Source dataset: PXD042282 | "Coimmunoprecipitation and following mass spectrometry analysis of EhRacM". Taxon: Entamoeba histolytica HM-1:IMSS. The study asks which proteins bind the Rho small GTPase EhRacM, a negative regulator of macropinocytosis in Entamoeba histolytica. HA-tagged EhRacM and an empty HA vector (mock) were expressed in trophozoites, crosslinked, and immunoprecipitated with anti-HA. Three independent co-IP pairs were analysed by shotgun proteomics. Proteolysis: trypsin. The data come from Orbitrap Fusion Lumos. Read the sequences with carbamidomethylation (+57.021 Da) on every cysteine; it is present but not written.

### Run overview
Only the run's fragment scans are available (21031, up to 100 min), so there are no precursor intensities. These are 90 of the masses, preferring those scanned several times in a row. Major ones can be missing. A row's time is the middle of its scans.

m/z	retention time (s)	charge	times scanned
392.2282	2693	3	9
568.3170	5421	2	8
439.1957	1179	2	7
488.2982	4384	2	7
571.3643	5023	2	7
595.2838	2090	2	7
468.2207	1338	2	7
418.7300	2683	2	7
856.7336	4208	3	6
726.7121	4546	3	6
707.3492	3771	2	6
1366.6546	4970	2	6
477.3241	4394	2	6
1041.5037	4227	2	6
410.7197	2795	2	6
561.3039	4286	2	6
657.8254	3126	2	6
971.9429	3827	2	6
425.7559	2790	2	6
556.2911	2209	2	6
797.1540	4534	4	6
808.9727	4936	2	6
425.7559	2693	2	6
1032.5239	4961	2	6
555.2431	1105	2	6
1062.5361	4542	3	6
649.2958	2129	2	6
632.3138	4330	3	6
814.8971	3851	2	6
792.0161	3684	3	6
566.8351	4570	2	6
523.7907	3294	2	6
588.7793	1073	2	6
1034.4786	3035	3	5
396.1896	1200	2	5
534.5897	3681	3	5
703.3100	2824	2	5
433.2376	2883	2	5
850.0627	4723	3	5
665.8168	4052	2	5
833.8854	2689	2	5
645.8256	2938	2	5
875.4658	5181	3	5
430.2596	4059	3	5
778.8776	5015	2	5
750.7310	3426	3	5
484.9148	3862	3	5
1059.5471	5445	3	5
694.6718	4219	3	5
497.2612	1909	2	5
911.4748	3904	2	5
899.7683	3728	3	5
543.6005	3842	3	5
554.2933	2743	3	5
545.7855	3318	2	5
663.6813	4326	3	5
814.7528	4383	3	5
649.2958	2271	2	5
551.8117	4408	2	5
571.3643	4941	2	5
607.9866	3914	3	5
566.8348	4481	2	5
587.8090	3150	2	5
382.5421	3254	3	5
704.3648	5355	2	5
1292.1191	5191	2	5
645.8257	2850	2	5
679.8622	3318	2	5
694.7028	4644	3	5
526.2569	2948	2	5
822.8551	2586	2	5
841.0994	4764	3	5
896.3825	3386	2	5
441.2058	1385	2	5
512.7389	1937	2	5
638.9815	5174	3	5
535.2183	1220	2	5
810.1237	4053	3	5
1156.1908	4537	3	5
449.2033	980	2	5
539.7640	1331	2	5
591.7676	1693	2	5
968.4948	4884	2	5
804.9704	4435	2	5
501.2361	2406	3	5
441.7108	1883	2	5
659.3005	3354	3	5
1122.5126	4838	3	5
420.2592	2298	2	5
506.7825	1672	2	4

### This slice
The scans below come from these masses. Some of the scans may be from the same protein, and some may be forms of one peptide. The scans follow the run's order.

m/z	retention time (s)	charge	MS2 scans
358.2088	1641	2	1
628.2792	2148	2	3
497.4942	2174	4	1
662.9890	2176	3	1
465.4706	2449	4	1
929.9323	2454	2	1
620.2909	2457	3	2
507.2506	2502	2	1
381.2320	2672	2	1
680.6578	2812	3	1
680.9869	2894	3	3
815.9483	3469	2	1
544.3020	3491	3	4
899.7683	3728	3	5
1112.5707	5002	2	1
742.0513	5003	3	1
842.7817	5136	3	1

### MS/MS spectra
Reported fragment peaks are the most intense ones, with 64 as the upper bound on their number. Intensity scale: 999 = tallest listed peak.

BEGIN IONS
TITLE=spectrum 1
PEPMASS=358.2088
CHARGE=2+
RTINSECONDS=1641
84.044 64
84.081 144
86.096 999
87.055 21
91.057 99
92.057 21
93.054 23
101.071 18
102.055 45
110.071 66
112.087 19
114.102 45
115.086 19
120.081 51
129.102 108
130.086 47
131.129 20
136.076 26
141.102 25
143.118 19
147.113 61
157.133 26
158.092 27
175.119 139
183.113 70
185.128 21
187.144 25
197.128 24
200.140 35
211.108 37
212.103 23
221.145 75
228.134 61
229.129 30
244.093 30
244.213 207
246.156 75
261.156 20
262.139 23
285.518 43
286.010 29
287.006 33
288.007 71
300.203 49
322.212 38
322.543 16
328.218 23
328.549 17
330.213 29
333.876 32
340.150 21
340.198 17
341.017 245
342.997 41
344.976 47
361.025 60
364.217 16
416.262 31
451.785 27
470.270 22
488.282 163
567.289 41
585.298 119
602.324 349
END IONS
Explained peaks: none
Rank 1: no peptide assigned

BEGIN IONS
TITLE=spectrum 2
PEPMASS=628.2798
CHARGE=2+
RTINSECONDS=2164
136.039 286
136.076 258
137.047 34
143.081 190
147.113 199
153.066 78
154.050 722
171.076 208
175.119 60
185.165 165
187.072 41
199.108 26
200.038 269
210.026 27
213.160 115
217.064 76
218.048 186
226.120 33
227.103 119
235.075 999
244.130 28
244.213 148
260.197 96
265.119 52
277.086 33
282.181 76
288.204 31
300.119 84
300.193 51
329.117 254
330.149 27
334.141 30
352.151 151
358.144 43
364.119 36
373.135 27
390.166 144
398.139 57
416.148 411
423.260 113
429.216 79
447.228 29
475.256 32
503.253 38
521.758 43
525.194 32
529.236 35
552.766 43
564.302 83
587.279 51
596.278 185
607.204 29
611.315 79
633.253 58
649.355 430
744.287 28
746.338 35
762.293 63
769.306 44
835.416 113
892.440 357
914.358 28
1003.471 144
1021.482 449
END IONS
Explained peaks: 136.076 -> imm Y, 147.113 -> y_1, 171.076 -> b_2-CH4SO, 217.064 -> b_2-H2O, 235.075 -> b_2, 260.197 -> y_2, 300.119 -> b_3-CH4SO, 364.119 -> b_3, 373.135 -> EGGE internal, 390.166 -> PEY internal, 423.260 -> y_3, 503.253 -> PEYI internal, 596.278 -> p-CH4SO^2+, 607.204 -> b_6, 649.355 -> y_5, 835.416 -> y_7, 892.440 -> y_8, 1003.471 -> y_9-H2O, 1021.482 -> y_9
Rank 1: SM(+15.99)EGGEPEYIK
Chance of being right: 99%
Competing matches: none

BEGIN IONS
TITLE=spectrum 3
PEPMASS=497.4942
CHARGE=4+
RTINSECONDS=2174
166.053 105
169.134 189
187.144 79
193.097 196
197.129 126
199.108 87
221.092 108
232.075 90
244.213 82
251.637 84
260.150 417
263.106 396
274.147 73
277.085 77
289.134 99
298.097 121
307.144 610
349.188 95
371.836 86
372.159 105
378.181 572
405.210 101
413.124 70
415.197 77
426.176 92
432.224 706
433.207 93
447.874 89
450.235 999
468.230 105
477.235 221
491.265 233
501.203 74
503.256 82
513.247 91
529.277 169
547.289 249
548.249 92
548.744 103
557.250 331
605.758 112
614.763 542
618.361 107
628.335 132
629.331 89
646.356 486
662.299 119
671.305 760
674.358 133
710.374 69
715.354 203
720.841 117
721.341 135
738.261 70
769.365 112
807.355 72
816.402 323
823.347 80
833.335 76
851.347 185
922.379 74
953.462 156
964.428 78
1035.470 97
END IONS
Explained peaks: 169.134 -> PV-CO internal, 193.097 -> GY-CO internal, 197.129 -> PV internal, 199.108 -> TP internal, 221.092 -> GY internal, 232.075 -> AC internal, 274.147 -> b_5^2+, 289.134 -> y_2-H2O, 298.097 -> CH internal, 307.144 -> y_2, 349.188 -> b_3, 371.836 -> y_9^3+, 378.181 -> y_3, 413.124 -> DCH internal, 432.224 -> b_4-H2O, 433.207 -> b_4-NH3, 447.874 -> y_11^3+, 450.235 -> b_4, 468.230 -> y_8-H2O^2+, 477.235 -> y_8^2+, 491.265 -> y_4, 513.247 -> y_13^3+, 529.277 -> b_5-H2O, 547.289 -> b_5, 548.249 -> y_9-H2O^2+, 557.250 -> y_9^2+, 605.758 -> y_10-H2O^2+, 614.763 -> y_10^2+, 618.361 -> a_6, 629.331 -> b_6-NH3, 646.356 -> b_6, 662.299 -> y_11-H2O^2+, 671.305 -> y_11^2+, 715.354 -> y_6, 720.841 -> y_12^2+, 721.341 -> y_12^2+ M+1, 769.365 -> y_13^2+, 816.402 -> y_7, 953.462 -> y_8
Rank 1: KGYTPVLDCHTSHIACK
Chance of being right: 99%
Competing matches: none

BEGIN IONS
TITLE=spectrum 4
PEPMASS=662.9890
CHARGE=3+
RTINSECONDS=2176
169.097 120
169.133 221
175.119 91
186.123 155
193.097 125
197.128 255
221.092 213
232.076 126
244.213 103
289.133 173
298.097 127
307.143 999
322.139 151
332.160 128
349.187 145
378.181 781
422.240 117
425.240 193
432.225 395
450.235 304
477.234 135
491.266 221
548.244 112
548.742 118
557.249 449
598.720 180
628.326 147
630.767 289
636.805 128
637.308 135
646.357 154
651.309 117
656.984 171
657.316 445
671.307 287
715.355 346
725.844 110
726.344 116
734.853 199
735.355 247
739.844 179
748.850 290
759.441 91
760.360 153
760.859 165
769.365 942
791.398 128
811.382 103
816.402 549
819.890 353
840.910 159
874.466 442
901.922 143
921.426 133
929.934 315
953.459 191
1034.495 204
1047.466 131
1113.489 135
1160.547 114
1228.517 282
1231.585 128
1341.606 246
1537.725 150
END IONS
Same neutral mass as scan 3, at another charge and at about the same time. The peaks in common include that scan's y_4, y_6, y_7, y_8, y_8^2+, y_9^2+, y_11^2+ and y_13^2+.
Explained peaks: 169.097 -> b_2-NH3, 169.133 -> PV-CO internal, 186.123 -> b_2, 193.097 -> GY-CO internal, 197.128 -> PV internal, 221.092 -> GY internal, 232.076 -> AC internal, 289.133 -> y_2-H2O, 298.097 -> CH internal, 307.143 -> y_2, 322.139 -> GYT internal, 332.160 -> b_3-NH3, 349.187 -> b_3, 378.181 -> y_3, 422.240 -> a_4, 425.240 -> PVLD internal, 432.225 -> b_4-H2O, 450.235 -> b_4, 477.234 -> y_8^2+, 491.266 -> y_4, 548.244 -> y_9-H2O^2+, 548.742 -> y_9-NH3^2+, 557.249 -> y_9^2+, 628.326 -> y_5, 636.805 -> b_11^2+, 637.308 -> b_11^2+ M+1, 646.357 -> b_6, 656.984 -> p-H2O^3+, 657.316 -> p-NH3^3+, 671.307 -> y_11^2+, 715.355 -> y_6, 739.844 -> b_13-H2O^2+, 748.850 -> b_13^2+, 759.441 -> b_7, 760.360 -> y_13-H2O^2+, 760.859 -> y_13-NH3^2+, 769.365 -> y_13^2+, 811.382 -> y_14-NH3^2+, 816.402 -> y_7, 819.890 -> y_14^2+, 840.910 -> b_15^2+, 874.466 -> b_8, 921.426 -> y_16-NH3^2+, 929.934 -> y_16^2+, 953.459 -> y_8, 1034.495 -> b_9, 1113.489 -> y_9, 1228.517 -> y_10, 1341.606 -> y_11, 1537.725 -> y_13
Rank 1: KGYTPVLDCHTSHIACK
Chance of being right: 99%
Competing matches: none

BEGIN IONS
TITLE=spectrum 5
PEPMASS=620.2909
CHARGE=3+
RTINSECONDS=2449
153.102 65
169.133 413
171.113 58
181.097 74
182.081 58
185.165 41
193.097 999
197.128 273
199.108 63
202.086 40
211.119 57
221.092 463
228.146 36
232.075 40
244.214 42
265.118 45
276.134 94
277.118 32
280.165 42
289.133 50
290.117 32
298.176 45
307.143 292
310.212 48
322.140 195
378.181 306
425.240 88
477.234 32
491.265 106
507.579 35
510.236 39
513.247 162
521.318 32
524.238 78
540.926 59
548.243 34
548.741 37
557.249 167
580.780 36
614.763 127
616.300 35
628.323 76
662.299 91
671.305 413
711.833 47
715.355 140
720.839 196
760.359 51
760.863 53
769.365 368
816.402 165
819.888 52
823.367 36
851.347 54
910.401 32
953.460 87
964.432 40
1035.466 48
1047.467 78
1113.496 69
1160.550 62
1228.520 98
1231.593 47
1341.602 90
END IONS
Compared with scan 4, this peptide measures about 128.09 Da lighter. The peaks in common include that scan's y_8^2+, y_9, y_9^2+, y_10, y_11, y_11^2+, y_13^2+ and y_14^2+. Moved by the same mass: that scan's b_3 to 221.092 (b_2 here), b_4 to 322.140 (b_3 here).
Explained peaks: 169.133 -> PV-CO internal, 171.113 -> TP-CO internal, 181.097 -> TP-H2O internal, 193.097 -> a_2, 197.128 -> PV internal, 199.108 -> TP internal, 221.092 -> b_2, 232.075 -> AC internal, 265.118 -> YT internal, 280.165 -> TPV-H2O internal, 289.133 -> y_2-H2O, 290.117 -> y_2-NH3, 298.176 -> TPV internal, 307.143 -> y_2, 310.212 -> PVL internal, 322.140 -> b_3, 378.181 -> y_3, 425.240 -> PVLD internal, 477.234 -> y_8^2+, 491.265 -> y_4, 513.247 -> y_13^3+, 548.243 -> y_9-H2O^2+, 548.741 -> y_9-NH3^2+, 557.249 -> y_9^2+, 614.763 -> y_10^2+, 628.323 -> y_5, 662.299 -> y_11-H2O^2+, 671.305 -> y_11^2+, 711.833 -> y_12-H2O^2+, 715.355 -> y_6, 720.839 -> y_12^2+, 760.359 -> y_13-H2O^2+, 760.863 -> y_13-H2O^2+ M+1, 769.365 -> y_13^2+, 816.402 -> y_7, 819.888 -> y_14^2+, 953.460 -> y_8, 1113.496 -> y_9, 1228.520 -> y_10, 1341.602 -> y_11
Rank 1: GYTPVLDCHTSHIACK
Chance of being right: 99%
Competing matches: none

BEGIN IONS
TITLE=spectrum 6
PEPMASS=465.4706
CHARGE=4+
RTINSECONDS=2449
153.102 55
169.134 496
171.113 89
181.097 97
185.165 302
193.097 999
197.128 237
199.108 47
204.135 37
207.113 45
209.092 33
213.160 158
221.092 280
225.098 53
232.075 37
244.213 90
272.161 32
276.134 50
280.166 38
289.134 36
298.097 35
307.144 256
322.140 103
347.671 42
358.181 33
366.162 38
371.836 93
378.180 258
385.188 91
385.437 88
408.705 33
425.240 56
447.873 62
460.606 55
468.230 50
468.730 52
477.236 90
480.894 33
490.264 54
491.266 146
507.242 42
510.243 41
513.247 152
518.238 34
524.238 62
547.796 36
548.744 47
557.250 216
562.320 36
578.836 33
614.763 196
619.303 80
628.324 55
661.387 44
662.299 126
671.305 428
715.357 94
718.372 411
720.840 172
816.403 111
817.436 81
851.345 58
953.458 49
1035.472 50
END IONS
Same neutral mass as scan 5, in a different charge state and at about the same time. Recurring here: scan 5's y_7, y_8, y_8^2+, y_9^2+, y_10^2+, y_11^2+, y_12^2+ and y_13^3+.
Explained peaks: 169.134 -> PV-CO internal, 171.113 -> TP-CO internal, 181.097 -> TP-H2O internal, 185.165 -> VL-CO internal, 193.097 -> a_2, 197.128 -> PV internal, 199.108 -> TP internal, 213.160 -> VL internal, 221.092 -> b_2, 225.098 -> SH internal, 232.075 -> AC internal, 289.134 -> y_2-H2O, 298.097 -> CH internal, 307.144 -> y_2, 322.140 -> b_3, 358.181 -> y_6^2+, 371.836 -> y_9^3+, 378.180 -> y_3, 385.188 -> y_13^4+, 385.437 -> y_13^4+ M+1, 408.705 -> y_7^2+, 425.240 -> PVLD internal, 447.873 -> y_11^3+, 468.230 -> y_8-H2O^2+, 468.730 -> y_8-H2O^2+ M+1, 477.236 -> y_8^2+, 480.894 -> y_12^3+, 491.266 -> y_4, 513.247 -> y_13^3+, 557.250 -> y_9^2+, 614.763 -> y_10^2+, 628.324 -> y_5, 662.299 -> y_11-H2O^2+, 671.305 -> y_11^2+, 715.357 -> y_6, 720.840 -> y_12^2+, 816.403 -> y_7, 953.458 -> y_8
Rank 1: GYTPVLDCHTSHIACK
Chance of being right: 99%
Competing matches: none

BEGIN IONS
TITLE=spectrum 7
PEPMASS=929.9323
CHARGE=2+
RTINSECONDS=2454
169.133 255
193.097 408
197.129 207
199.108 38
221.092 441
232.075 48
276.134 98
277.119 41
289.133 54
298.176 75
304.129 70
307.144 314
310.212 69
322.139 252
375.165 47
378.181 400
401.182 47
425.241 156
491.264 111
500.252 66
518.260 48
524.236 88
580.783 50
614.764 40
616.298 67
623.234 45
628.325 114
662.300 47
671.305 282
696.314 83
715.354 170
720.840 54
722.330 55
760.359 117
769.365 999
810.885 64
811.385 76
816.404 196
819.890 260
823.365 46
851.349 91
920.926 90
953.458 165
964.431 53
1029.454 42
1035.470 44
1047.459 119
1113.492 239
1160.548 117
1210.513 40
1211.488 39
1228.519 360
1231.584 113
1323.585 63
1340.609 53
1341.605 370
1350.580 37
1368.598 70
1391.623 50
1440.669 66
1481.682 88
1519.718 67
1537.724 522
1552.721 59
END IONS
The same neutral mass as scan 5, at another charge and at about the same time. The peaks in common include scan 5's y_9, y_10, y_10^2+, y_11, y_11^2+, y_12^2+, y_13^2+ and y_14^2+.
Explained peaks: 169.133 -> PV-CO internal, 193.097 -> a_2, 197.129 -> PV internal, 199.108 -> TP internal, 221.092 -> b_2, 232.075 -> AC internal, 289.133 -> y_2-H2O, 298.176 -> TPV internal, 304.129 -> b_3-H2O, 307.144 -> y_2, 310.212 -> PVL internal, 322.139 -> b_3, 378.181 -> y_3, 401.182 -> b_4-H2O, 425.241 -> PVLD internal, 491.264 -> y_4, 500.252 -> b_5-H2O, 518.260 -> b_5, 614.764 -> y_10^2+, 628.325 -> y_5, 662.300 -> y_11-H2O^2+, 671.305 -> y_11^2+, 715.354 -> y_6, 720.840 -> y_12^2+, 722.330 -> PVLDCH internal, 760.359 -> y_13-H2O^2+, 769.365 -> y_13^2+, 810.885 -> y_14-H2O^2+, 811.385 -> y_14-H2O^2+ M+1, 816.404 -> y_7, 819.890 -> y_14^2+, 920.926 -> p-H2O^2+, 953.458 -> y_8, 1113.492 -> y_9, 1210.513 -> y_10-H2O, 1211.488 -> y_10-NH3, 1228.519 -> y_10, 1323.585 -> y_11-H2O, 1340.609 -> a_12, 1341.605 -> y_11, 1350.580 -> b_12-H2O, 1368.598 -> b_12, 1440.669 -> y_12, 1481.682 -> b_13, 1519.718 -> y_13-H2O, 1537.724 -> y_13, 1552.721 -> b_14
Rank 1: GYTPVLDCHTSHIACK
Chance of being right: 99%
Competing matches: none

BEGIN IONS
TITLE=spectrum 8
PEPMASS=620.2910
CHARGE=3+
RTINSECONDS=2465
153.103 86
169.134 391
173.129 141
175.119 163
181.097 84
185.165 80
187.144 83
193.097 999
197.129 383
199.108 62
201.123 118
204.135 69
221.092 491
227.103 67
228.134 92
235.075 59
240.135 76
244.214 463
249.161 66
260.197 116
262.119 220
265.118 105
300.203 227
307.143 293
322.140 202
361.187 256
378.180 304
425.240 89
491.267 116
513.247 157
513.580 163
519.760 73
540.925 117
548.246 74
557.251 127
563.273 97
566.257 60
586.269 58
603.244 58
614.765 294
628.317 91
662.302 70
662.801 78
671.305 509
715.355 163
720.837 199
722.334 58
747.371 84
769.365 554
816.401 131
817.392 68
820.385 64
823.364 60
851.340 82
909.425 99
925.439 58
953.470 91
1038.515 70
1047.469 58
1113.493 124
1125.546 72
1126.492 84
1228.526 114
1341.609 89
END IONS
Same precursor as scan 5 and at about the same time. Recurring here: that scan's y_9^2+, y_10, y_10^2+, y_11, y_11^2+, y_12^2+, y_13^2+ and y_13^3+.
Explained peaks: 169.134 -> PV-CO internal, 181.097 -> TP-H2O internal, 193.097 -> a_2, 197.129 -> PV internal, 199.108 -> TP internal, 221.092 -> b_2, 265.118 -> YT internal, 307.143 -> y_2, 322.140 -> b_3, 378.180 -> y_3, 425.240 -> PVLD internal, 491.267 -> y_4, 513.247 -> y_13^3+, 513.580 -> y_13^3+ M+1, 548.246 -> y_9-H2O^2+, 557.251 -> y_9^2+, 614.765 -> y_10^2+, 628.317 -> y_5, 662.302 -> y_11-H2O^2+, 662.801 -> y_11-NH3^2+, 671.305 -> y_11^2+, 715.355 -> y_6, 720.837 -> y_12^2+, 722.334 -> PVLDCH internal, 769.365 -> y_13^2+, 816.401 -> y_7, 953.470 -> y_8, 1113.493 -> y_9, 1126.492 -> b_10-H2O, 1228.526 -> y_10, 1341.609 -> y_11
Rank 1: GYTPVLDCHTSHIACK
Chance of being right: 99%
Competing matches: none

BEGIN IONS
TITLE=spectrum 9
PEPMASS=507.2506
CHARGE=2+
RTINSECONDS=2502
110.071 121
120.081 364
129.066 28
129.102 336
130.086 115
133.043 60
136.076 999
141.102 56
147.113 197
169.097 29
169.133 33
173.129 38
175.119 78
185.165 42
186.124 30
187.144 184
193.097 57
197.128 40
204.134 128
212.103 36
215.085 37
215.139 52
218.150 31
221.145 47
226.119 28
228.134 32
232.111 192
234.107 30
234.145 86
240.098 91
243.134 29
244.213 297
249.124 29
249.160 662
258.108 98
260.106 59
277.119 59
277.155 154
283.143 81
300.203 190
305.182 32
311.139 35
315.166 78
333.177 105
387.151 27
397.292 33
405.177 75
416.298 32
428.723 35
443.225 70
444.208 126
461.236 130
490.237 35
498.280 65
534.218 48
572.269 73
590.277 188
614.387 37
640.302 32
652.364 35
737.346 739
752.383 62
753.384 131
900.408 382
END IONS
Explained peaks: 120.081 -> imm F, 129.102 -> y_1-H2O, 130.086 -> y_1-NH3, 136.076 -> imm Y, 147.113 -> y_1, 186.124 -> y_2-H2O, 204.134 -> y_2, 240.098 -> EQ-H2O internal, 249.124 -> FE-CO internal, 249.160 -> a_2, 258.108 -> EQ internal, 277.119 -> FE internal, 277.155 -> b_2, 283.143 -> YF-CO internal, 311.139 -> YF internal, 315.166 -> y_3-H2O, 333.177 -> y_3, 387.151 -> EQE internal, 405.177 -> FEQ internal, 443.225 -> y_4-H2O, 444.208 -> y_4-NH3, 461.236 -> y_4, 534.218 -> FEQE internal, 572.269 -> y_5-H2O, 590.277 -> y_5, 737.346 -> y_6, 900.408 -> y_7
Rank 1: IYFEQEGK
Chance of being right: 99%
Competing matches: none

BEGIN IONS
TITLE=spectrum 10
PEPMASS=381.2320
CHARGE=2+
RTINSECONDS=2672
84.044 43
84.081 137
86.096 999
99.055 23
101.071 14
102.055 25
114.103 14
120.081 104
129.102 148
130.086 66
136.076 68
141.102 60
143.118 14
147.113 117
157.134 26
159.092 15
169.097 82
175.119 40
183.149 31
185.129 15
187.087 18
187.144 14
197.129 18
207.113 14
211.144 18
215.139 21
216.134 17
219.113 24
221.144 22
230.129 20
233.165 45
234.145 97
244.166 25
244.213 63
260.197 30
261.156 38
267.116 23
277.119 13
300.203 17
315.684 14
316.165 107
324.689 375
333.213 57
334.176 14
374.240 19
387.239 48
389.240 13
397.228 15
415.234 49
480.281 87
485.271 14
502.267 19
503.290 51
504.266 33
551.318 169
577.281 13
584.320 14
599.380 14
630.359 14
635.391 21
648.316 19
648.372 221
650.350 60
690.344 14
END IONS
Explained peaks: 84.081 -> imm K-NH3, 86.096 -> imm L/I, 120.081 -> imm F, 129.102 -> y_1-H2O, 130.086 -> y_1-NH3, 141.102 -> PA-CO internal, 147.113 -> y_1, 169.097 -> PA internal, 183.149 -> a_2, 211.144 -> b_2, 216.134 -> y_2-H2O, 219.113 -> AF internal, 234.145 -> y_2, 315.684 -> y_6-H2O^2+, 316.165 -> PAF internal, 324.689 -> y_6^2+, 333.213 -> y_3, 334.176 -> FVS internal, 415.234 -> PAFV internal, 480.281 -> y_4, 502.267 -> PAFVS internal, 551.318 -> y_5, 630.359 -> y_6-H2O, 648.372 -> y_6
Rank 1: IPAFVSK
Chance of being right: 99%
Competing matches: none

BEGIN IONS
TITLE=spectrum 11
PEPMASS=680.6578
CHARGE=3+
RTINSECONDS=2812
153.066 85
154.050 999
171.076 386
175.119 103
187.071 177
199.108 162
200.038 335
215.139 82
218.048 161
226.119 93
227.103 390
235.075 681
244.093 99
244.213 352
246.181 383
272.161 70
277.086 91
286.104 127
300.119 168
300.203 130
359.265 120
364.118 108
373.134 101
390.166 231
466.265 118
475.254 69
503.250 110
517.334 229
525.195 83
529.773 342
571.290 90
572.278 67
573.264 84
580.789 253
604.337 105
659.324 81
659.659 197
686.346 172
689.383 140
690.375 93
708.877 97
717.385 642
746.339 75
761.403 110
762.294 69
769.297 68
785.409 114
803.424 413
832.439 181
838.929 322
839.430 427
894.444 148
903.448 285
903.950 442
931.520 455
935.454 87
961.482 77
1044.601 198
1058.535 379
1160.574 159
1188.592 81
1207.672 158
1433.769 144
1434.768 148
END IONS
Relative to scan 2, this peptide measures about 784.41 Da heavier. Recurring here: that scan's b_2 and b_3. Moved by the same mass: scan 2's y_1 to 931.520 (y_9 here), y_2 to 1044.601 (y_10 here), y_3 to 1207.672 (y_11 here), y_5 to 1433.769 (y_13 here).
Explained peaks: 171.076 -> b_2-CH4SO, 235.075 -> b_2, 244.093 -> EGG internal, 246.181 -> y_2, 272.161 -> SAL internal, 300.119 -> b_3-CH4SO, 359.265 -> y_3, 364.118 -> b_3, 373.134 -> EGGE internal, 390.166 -> PEY internal, 466.265 -> y_9^2+, 503.250 -> PEYI internal, 517.334 -> y_5, 604.337 -> y_11^2+, 659.324 -> p-CH4SO^3+, 689.383 -> y_7, 708.877 -> y_13-NH3^2+, 717.385 -> y_13^2+, 769.297 -> b_8-CH4SO, 785.409 -> y_8-H2O, 803.424 -> y_8, 838.929 -> y_16^2+, 839.430 -> y_16^2+ M+1, 894.444 -> y_17-H2O^2+, 903.448 -> y_17^2+, 903.950 -> y_17^2+ M+1, 931.520 -> y_9, 1044.601 -> y_10, 1207.672 -> y_11, 1433.769 -> y_13, 1434.768 -> y_13 M+1
Rank 1: SM(+15.99)EGGEPEYIKNGDSALVK
Chance of being right: 99%
Competing matches: none

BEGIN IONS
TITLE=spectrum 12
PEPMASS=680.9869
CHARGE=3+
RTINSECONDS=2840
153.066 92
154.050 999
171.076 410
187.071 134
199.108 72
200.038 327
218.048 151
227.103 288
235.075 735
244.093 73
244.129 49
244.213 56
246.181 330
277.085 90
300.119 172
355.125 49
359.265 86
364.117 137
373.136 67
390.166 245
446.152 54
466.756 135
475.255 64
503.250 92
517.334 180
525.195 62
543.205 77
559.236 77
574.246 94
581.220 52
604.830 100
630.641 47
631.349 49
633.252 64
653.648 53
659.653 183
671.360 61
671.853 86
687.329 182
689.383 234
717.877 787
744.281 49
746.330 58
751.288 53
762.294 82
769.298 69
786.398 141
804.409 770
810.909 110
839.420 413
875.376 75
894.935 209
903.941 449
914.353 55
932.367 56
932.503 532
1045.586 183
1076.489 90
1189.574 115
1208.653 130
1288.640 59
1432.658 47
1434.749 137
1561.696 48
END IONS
Compared with scan 11, this peptide measures about 0.99 Da heavier. Recurring here: scan 11's b_2, b_3, y_2, y_3, y_5 and y_7. Moved by the same mass, divided by the ion's charge: that scan's y_8 to 804.409, y_9 to 932.503, y_9^2+ to 466.756, y_10 to 1045.586, y_11 to 1208.653.
Explained peaks: 171.076 -> b_2-CH4SO, 187.071 -> EG internal, 199.108 -> EP-CO internal, 227.103 -> EP internal, 235.075 -> b_2, 244.093 -> EGG internal, 244.129 -> KN(+0.98) internal, 246.181 -> y_2, 277.085 -> M(+15.99)E internal, 300.119 -> b_3-CH4SO, 359.265 -> y_3, 364.117 -> b_3, 373.136 -> EGGE internal, 390.166 -> PEY internal, 466.756 -> y_9^2+, 503.250 -> PEYI internal, 517.334 -> y_5, 543.205 -> b_6-CH4SO, 604.830 -> y_11^2+, 631.349 -> PEYIK internal, 659.653 -> p-CH4SO^3+, 689.383 -> y_7, 717.877 -> y_13^2+, 769.298 -> b_8-CH4SO, 786.398 -> y_8-H2O, 804.409 -> y_8, 810.909 -> y_15^2+, 839.420 -> y_16^2+, 894.935 -> y_17-H2O^2+, 903.941 -> y_17^2+, 932.367 -> b_9-CH4SO, 932.503 -> y_9, 1045.586 -> y_10, 1208.653 -> y_11, 1434.749 -> y_13
Rank 1: SM(+15.99)EGGEPEYIKN(+0.98)GDSALVK
Chance of being right: 99%
Competing matches: none

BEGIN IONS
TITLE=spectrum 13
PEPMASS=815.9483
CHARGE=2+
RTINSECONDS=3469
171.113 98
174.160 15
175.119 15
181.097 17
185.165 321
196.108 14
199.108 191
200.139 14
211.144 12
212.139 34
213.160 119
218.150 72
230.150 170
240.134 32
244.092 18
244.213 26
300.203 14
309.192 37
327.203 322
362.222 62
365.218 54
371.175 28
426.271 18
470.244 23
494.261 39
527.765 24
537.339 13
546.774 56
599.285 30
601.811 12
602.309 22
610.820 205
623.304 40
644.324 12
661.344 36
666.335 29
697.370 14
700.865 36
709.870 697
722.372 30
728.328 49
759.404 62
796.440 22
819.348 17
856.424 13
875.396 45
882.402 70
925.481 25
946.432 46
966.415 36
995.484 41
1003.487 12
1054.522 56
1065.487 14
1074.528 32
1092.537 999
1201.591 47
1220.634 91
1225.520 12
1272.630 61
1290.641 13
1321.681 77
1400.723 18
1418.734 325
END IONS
Explained peaks: 171.113 -> PT-CO internal, 181.097 -> PT-H2O internal, 185.165 -> a_2, 199.108 -> PT internal, 200.139 -> y_2-H2O, 211.144 -> PL internal, 212.139 -> TK-H2O internal, 213.160 -> b_2, 218.150 -> y_2, 230.150 -> TK internal, 309.192 -> PTK-H2O internal, 327.203 -> PTK internal, 365.218 -> y_3, 371.175 -> PLC internal, 426.271 -> VPTK internal, 470.244 -> PLCV internal, 494.261 -> y_4, 537.339 -> PTKPL internal, 546.774 -> y_9^2+, 599.285 -> PLCVE internal, 601.811 -> y_10-H2O^2+, 602.309 -> y_10-NH3^2+, 610.820 -> y_10^2+, 623.304 -> y_5, 661.344 -> y_11^2+, 697.370 -> PTKPLC internal, 700.865 -> y_12-H2O^2+, 709.870 -> y_12^2+, 722.372 -> y_6, 728.328 -> PLCVEE internal, 759.404 -> y_13^2+, 882.402 -> y_7, 995.484 -> y_8, 1074.528 -> y_9-H2O, 1092.537 -> y_9, 1220.634 -> y_10, 1321.681 -> y_11, 1400.723 -> y_12-H2O, 1418.734 -> y_12
Rank 1: IVPTKPLCVEEFAK
Chance of being right: 99%
Competing matches: none

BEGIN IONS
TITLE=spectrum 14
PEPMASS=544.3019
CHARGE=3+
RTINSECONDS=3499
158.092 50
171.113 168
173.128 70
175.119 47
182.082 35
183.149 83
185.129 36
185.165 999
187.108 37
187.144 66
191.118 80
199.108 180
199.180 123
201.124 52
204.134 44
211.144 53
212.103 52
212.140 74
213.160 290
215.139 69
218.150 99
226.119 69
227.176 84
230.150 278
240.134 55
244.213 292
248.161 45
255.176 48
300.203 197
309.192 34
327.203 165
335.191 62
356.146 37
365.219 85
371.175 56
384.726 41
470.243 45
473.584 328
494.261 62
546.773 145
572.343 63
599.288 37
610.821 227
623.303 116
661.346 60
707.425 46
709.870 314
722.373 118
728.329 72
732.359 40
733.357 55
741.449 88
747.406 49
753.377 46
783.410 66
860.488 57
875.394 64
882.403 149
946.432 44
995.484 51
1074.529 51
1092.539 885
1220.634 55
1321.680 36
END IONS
The same neutral mass as scan 13, at another charge. Recurring here: that scan's y_8, y_9, y_9^2+, y_10, y_10^2+, y_11, y_11^2+ and y_12^2+.
Explained peaks: 171.113 -> PT-CO internal, 183.149 -> PL-CO internal, 185.165 -> a_2, 199.108 -> PT internal, 201.124 -> y_2-NH3, 211.144 -> PL internal, 212.140 -> TK-H2O internal, 213.160 -> b_2, 218.150 -> y_2, 230.150 -> TK internal, 309.192 -> PTK-H2O internal, 327.203 -> PTK internal, 365.219 -> y_3, 371.175 -> PLC internal, 470.243 -> PLCV internal, 473.584 -> y_12^3+, 494.261 -> y_4, 546.773 -> y_9^2+, 599.288 -> PLCVE internal, 610.821 -> y_10^2+, 623.303 -> y_5, 661.346 -> y_11^2+, 709.870 -> y_12^2+, 722.373 -> y_6, 728.329 -> PLCVEE internal, 882.403 -> y_7, 995.484 -> y_8, 1074.529 -> y_9-H2O, 1092.539 -> y_9, 1220.634 -> y_10, 1321.680 -> y_11
Rank 1: IVPTKPLCVEEFAK
Chance of being right: 99%
Competing matches: none

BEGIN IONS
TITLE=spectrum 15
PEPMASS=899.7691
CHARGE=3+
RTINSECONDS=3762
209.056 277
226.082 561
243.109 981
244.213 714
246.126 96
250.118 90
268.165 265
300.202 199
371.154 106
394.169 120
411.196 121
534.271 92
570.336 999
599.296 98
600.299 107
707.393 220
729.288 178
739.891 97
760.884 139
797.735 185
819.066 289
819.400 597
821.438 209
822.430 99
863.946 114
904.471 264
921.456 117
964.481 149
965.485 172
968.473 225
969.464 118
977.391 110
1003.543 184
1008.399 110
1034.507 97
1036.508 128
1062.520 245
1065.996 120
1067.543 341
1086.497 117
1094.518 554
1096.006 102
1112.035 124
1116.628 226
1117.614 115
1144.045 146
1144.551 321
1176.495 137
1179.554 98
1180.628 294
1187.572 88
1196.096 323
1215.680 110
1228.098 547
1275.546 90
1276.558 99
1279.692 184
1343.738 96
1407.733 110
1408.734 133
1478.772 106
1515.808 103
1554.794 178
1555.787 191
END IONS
Explained peaks: 226.082 -> b_2-NH3, 243.109 -> b_2, 268.165 -> PAV internal, 394.169 -> b_4-NH3, 411.196 -> b_4, 534.271 -> y_9^2+, 570.336 -> y_5, 707.393 -> y_6, 739.891 -> y_13^2+, 819.066 -> y_22^3+, 819.400 -> y_22^3+ M+1, 821.438 -> y_7, 863.946 -> y_15^2+, 904.471 -> y_8-CH4SO, 921.456 -> y_16^2+, 968.473 -> y_8, 1003.543 -> y_9-CH4SO, 1062.520 -> y_19-CH4SO^2+, 1065.996 -> y_18^2+, 1067.543 -> y_9, 1094.518 -> y_19^2+, 1116.628 -> y_10-CH4SO, 1144.045 -> y_20^2+, 1144.551 -> y_20^2+ M+1, 1179.554 -> y_21^2+, 1180.628 -> y_10, 1196.096 -> y_22-CH4SO^2+, 1228.098 -> y_22^2+, 1279.692 -> y_11, 1407.733 -> y_12, 1408.734 -> y_12 M+1, 1478.772 -> y_13
Rank 1: NQPAVGCEDFTAQVIVM(+15.99)NHPGQIR
Chance of being right: 99%
Competing matches: none

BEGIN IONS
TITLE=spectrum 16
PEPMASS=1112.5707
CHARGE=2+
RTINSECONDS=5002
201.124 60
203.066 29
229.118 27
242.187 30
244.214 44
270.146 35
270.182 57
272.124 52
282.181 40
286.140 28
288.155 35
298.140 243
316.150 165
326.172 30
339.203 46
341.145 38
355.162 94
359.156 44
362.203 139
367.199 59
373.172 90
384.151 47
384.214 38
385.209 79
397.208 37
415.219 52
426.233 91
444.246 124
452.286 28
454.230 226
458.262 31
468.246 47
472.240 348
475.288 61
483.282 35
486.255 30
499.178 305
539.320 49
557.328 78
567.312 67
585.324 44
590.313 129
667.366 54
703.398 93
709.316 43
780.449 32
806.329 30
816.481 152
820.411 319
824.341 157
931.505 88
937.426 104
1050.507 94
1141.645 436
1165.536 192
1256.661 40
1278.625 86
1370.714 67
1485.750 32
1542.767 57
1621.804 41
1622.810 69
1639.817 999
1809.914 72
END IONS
Explained peaks: 201.124 -> SI internal, 203.066 -> b_2, 229.118 -> ID internal, 270.182 -> IVG internal, 288.155 -> a_3, 298.140 -> b_3-H2O, 316.150 -> b_3, 326.172 -> DPI internal, 362.203 -> y_3, 384.151 -> PGDN internal, 397.208 -> b_4-H2O, 415.219 -> b_4, 444.246 -> a_5, 454.230 -> b_5-H2O, 458.262 -> y_4-NH3, 472.240 -> b_5, 475.288 -> y_4, 499.178 -> PGDND internal, 557.328 -> a_6, 567.312 -> b_6-H2O, 585.324 -> b_6, 590.313 -> y_5, 667.366 -> PIDIID internal, 703.398 -> y_6, 816.481 -> y_7, 820.411 -> y_15^2+, 931.505 -> y_8, 1141.645 -> y_10, 1370.714 -> y_12, 1485.750 -> y_13, 1542.767 -> y_14, 1621.804 -> y_15-H2O, 1622.810 -> y_15-H2O M+1, 1639.817 -> y_15, 1809.914 -> y_17
Rank 1: DSIVGIPGDNDPIDIIDISQK
Chance of being right: 99%
Competing matches: none

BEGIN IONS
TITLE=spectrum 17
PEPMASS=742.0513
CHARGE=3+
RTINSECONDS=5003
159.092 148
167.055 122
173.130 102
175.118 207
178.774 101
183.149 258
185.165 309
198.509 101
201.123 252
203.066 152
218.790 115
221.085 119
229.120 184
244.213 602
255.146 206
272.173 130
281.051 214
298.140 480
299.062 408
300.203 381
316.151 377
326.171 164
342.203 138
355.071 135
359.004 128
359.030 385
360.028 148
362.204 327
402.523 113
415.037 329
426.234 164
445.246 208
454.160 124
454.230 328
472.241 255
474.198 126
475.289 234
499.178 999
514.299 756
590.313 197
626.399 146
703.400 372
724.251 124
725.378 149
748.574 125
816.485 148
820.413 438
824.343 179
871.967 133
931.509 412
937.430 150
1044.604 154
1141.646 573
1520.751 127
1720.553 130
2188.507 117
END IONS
The same neutral mass as scan 16, at another charge and at about the same time. Shared peaks include scan 16's y_3, y_4, y_5, y_6, y_7, y_8, y_10 and y_15^2+.
Explained peaks: 203.066 -> b_2, 298.140 -> b_3-H2O, 316.151 -> b_3, 326.171 -> DPI internal, 342.203 -> IDI internal, 362.204 -> y_3, 454.230 -> b_5-H2O, 472.241 -> b_5, 475.289 -> y_4, 499.178 -> PGDND internal, 590.313 -> y_5, 703.400 -> y_6, 816.485 -> y_7, 820.413 -> y_15^2+, 931.509 -> y_8, 1044.604 -> y_9, 1141.646 -> y_10
Rank 1: DSIVGIPGDNDPIDIIDISQK
Chance of being right: 99%
Competing matches: none

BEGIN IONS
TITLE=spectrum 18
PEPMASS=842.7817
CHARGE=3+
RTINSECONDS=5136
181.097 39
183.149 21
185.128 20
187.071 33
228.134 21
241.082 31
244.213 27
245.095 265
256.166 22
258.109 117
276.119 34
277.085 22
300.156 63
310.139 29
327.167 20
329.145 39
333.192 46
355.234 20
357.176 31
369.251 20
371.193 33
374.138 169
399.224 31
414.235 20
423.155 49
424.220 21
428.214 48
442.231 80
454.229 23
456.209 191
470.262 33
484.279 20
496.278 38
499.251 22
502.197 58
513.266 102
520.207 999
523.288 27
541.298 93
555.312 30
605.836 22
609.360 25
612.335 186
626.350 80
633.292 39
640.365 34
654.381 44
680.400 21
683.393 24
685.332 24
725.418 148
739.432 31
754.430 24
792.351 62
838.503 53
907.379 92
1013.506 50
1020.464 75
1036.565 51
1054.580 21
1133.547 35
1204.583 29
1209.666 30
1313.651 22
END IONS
Explained peaks: 187.071 -> b_2, 300.156 -> b_3, 333.192 -> y_2, 399.224 -> b_4, 640.365 -> b_6, 792.351 -> y_7, 907.379 -> y_8, 1020.464 -> y_9, 1133.547 -> y_10, 1204.583 -> y_11, 1209.666 -> b_11
Rank 1: GEIVQIKPICALALLDGGETDWK
Chance of being right: 90%
Competing matches: none

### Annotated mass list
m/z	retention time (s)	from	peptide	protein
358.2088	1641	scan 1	unassigned	-
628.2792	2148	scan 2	SM(+15.99)EGGEPEYIK	EHI_011210
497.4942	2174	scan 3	KGYTPVLDCHTSHIACK	EHI_011210
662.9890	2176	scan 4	KGYTPVLDCHTSHIACK	EHI_011210
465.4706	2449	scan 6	GYTPVLDCHTSHIACK	EHI_011210
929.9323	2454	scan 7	GYTPVLDCHTSHIACK	EHI_011210
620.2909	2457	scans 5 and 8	GYTPVLDCHTSHIACK	EHI_011210
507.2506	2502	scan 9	IYFEQEGK	inorganic diphosphatase (C4M982)
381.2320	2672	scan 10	IPAFVSK	inorganic diphosphatase (C4M982)
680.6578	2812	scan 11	SM(+15.99)EGGEPEYIKNGDSALVK	EHI_011210
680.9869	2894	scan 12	SM(+15.99)EGGEPEYIKN(+0.98)GDSALVK	EHI_011210
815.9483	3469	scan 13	IVPTKPLCVEEFAK	EHI_011210
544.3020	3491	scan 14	IVPTKPLCVEEFAK	EHI_011210
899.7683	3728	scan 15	NQPAVGCEDFTAQVIVM(+15.99)NHPGQIR	EHI_011210
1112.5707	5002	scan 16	DSIVGIPGDNDPIDIIDISQK	inorganic diphosphatase (C4M982)
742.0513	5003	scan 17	DSIVGIPGDNDPIDIIDISQK	inorganic diphosphatase (C4M982)
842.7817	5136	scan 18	GEIVQIKPICALALLDGGETDWK	inorganic diphosphatase (C4M982)

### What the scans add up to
- Scans 2, 3, 4, 5, 6, 7, 8, 11, 12, 13, 14 and 15: 6 peptides of Elongation factor 1-alpha (EHI_011210, P31018). These scans cover residues 317-357 and 372-404 of its 442 residues.
- Scans 9, 10, 16, 17 and 18: 4 peptides of inorganic diphosphatase (EHI_124880, C4M982). These scans cover residues 28-35, 43-49, 113-133 and 138-160 of its 244 residues.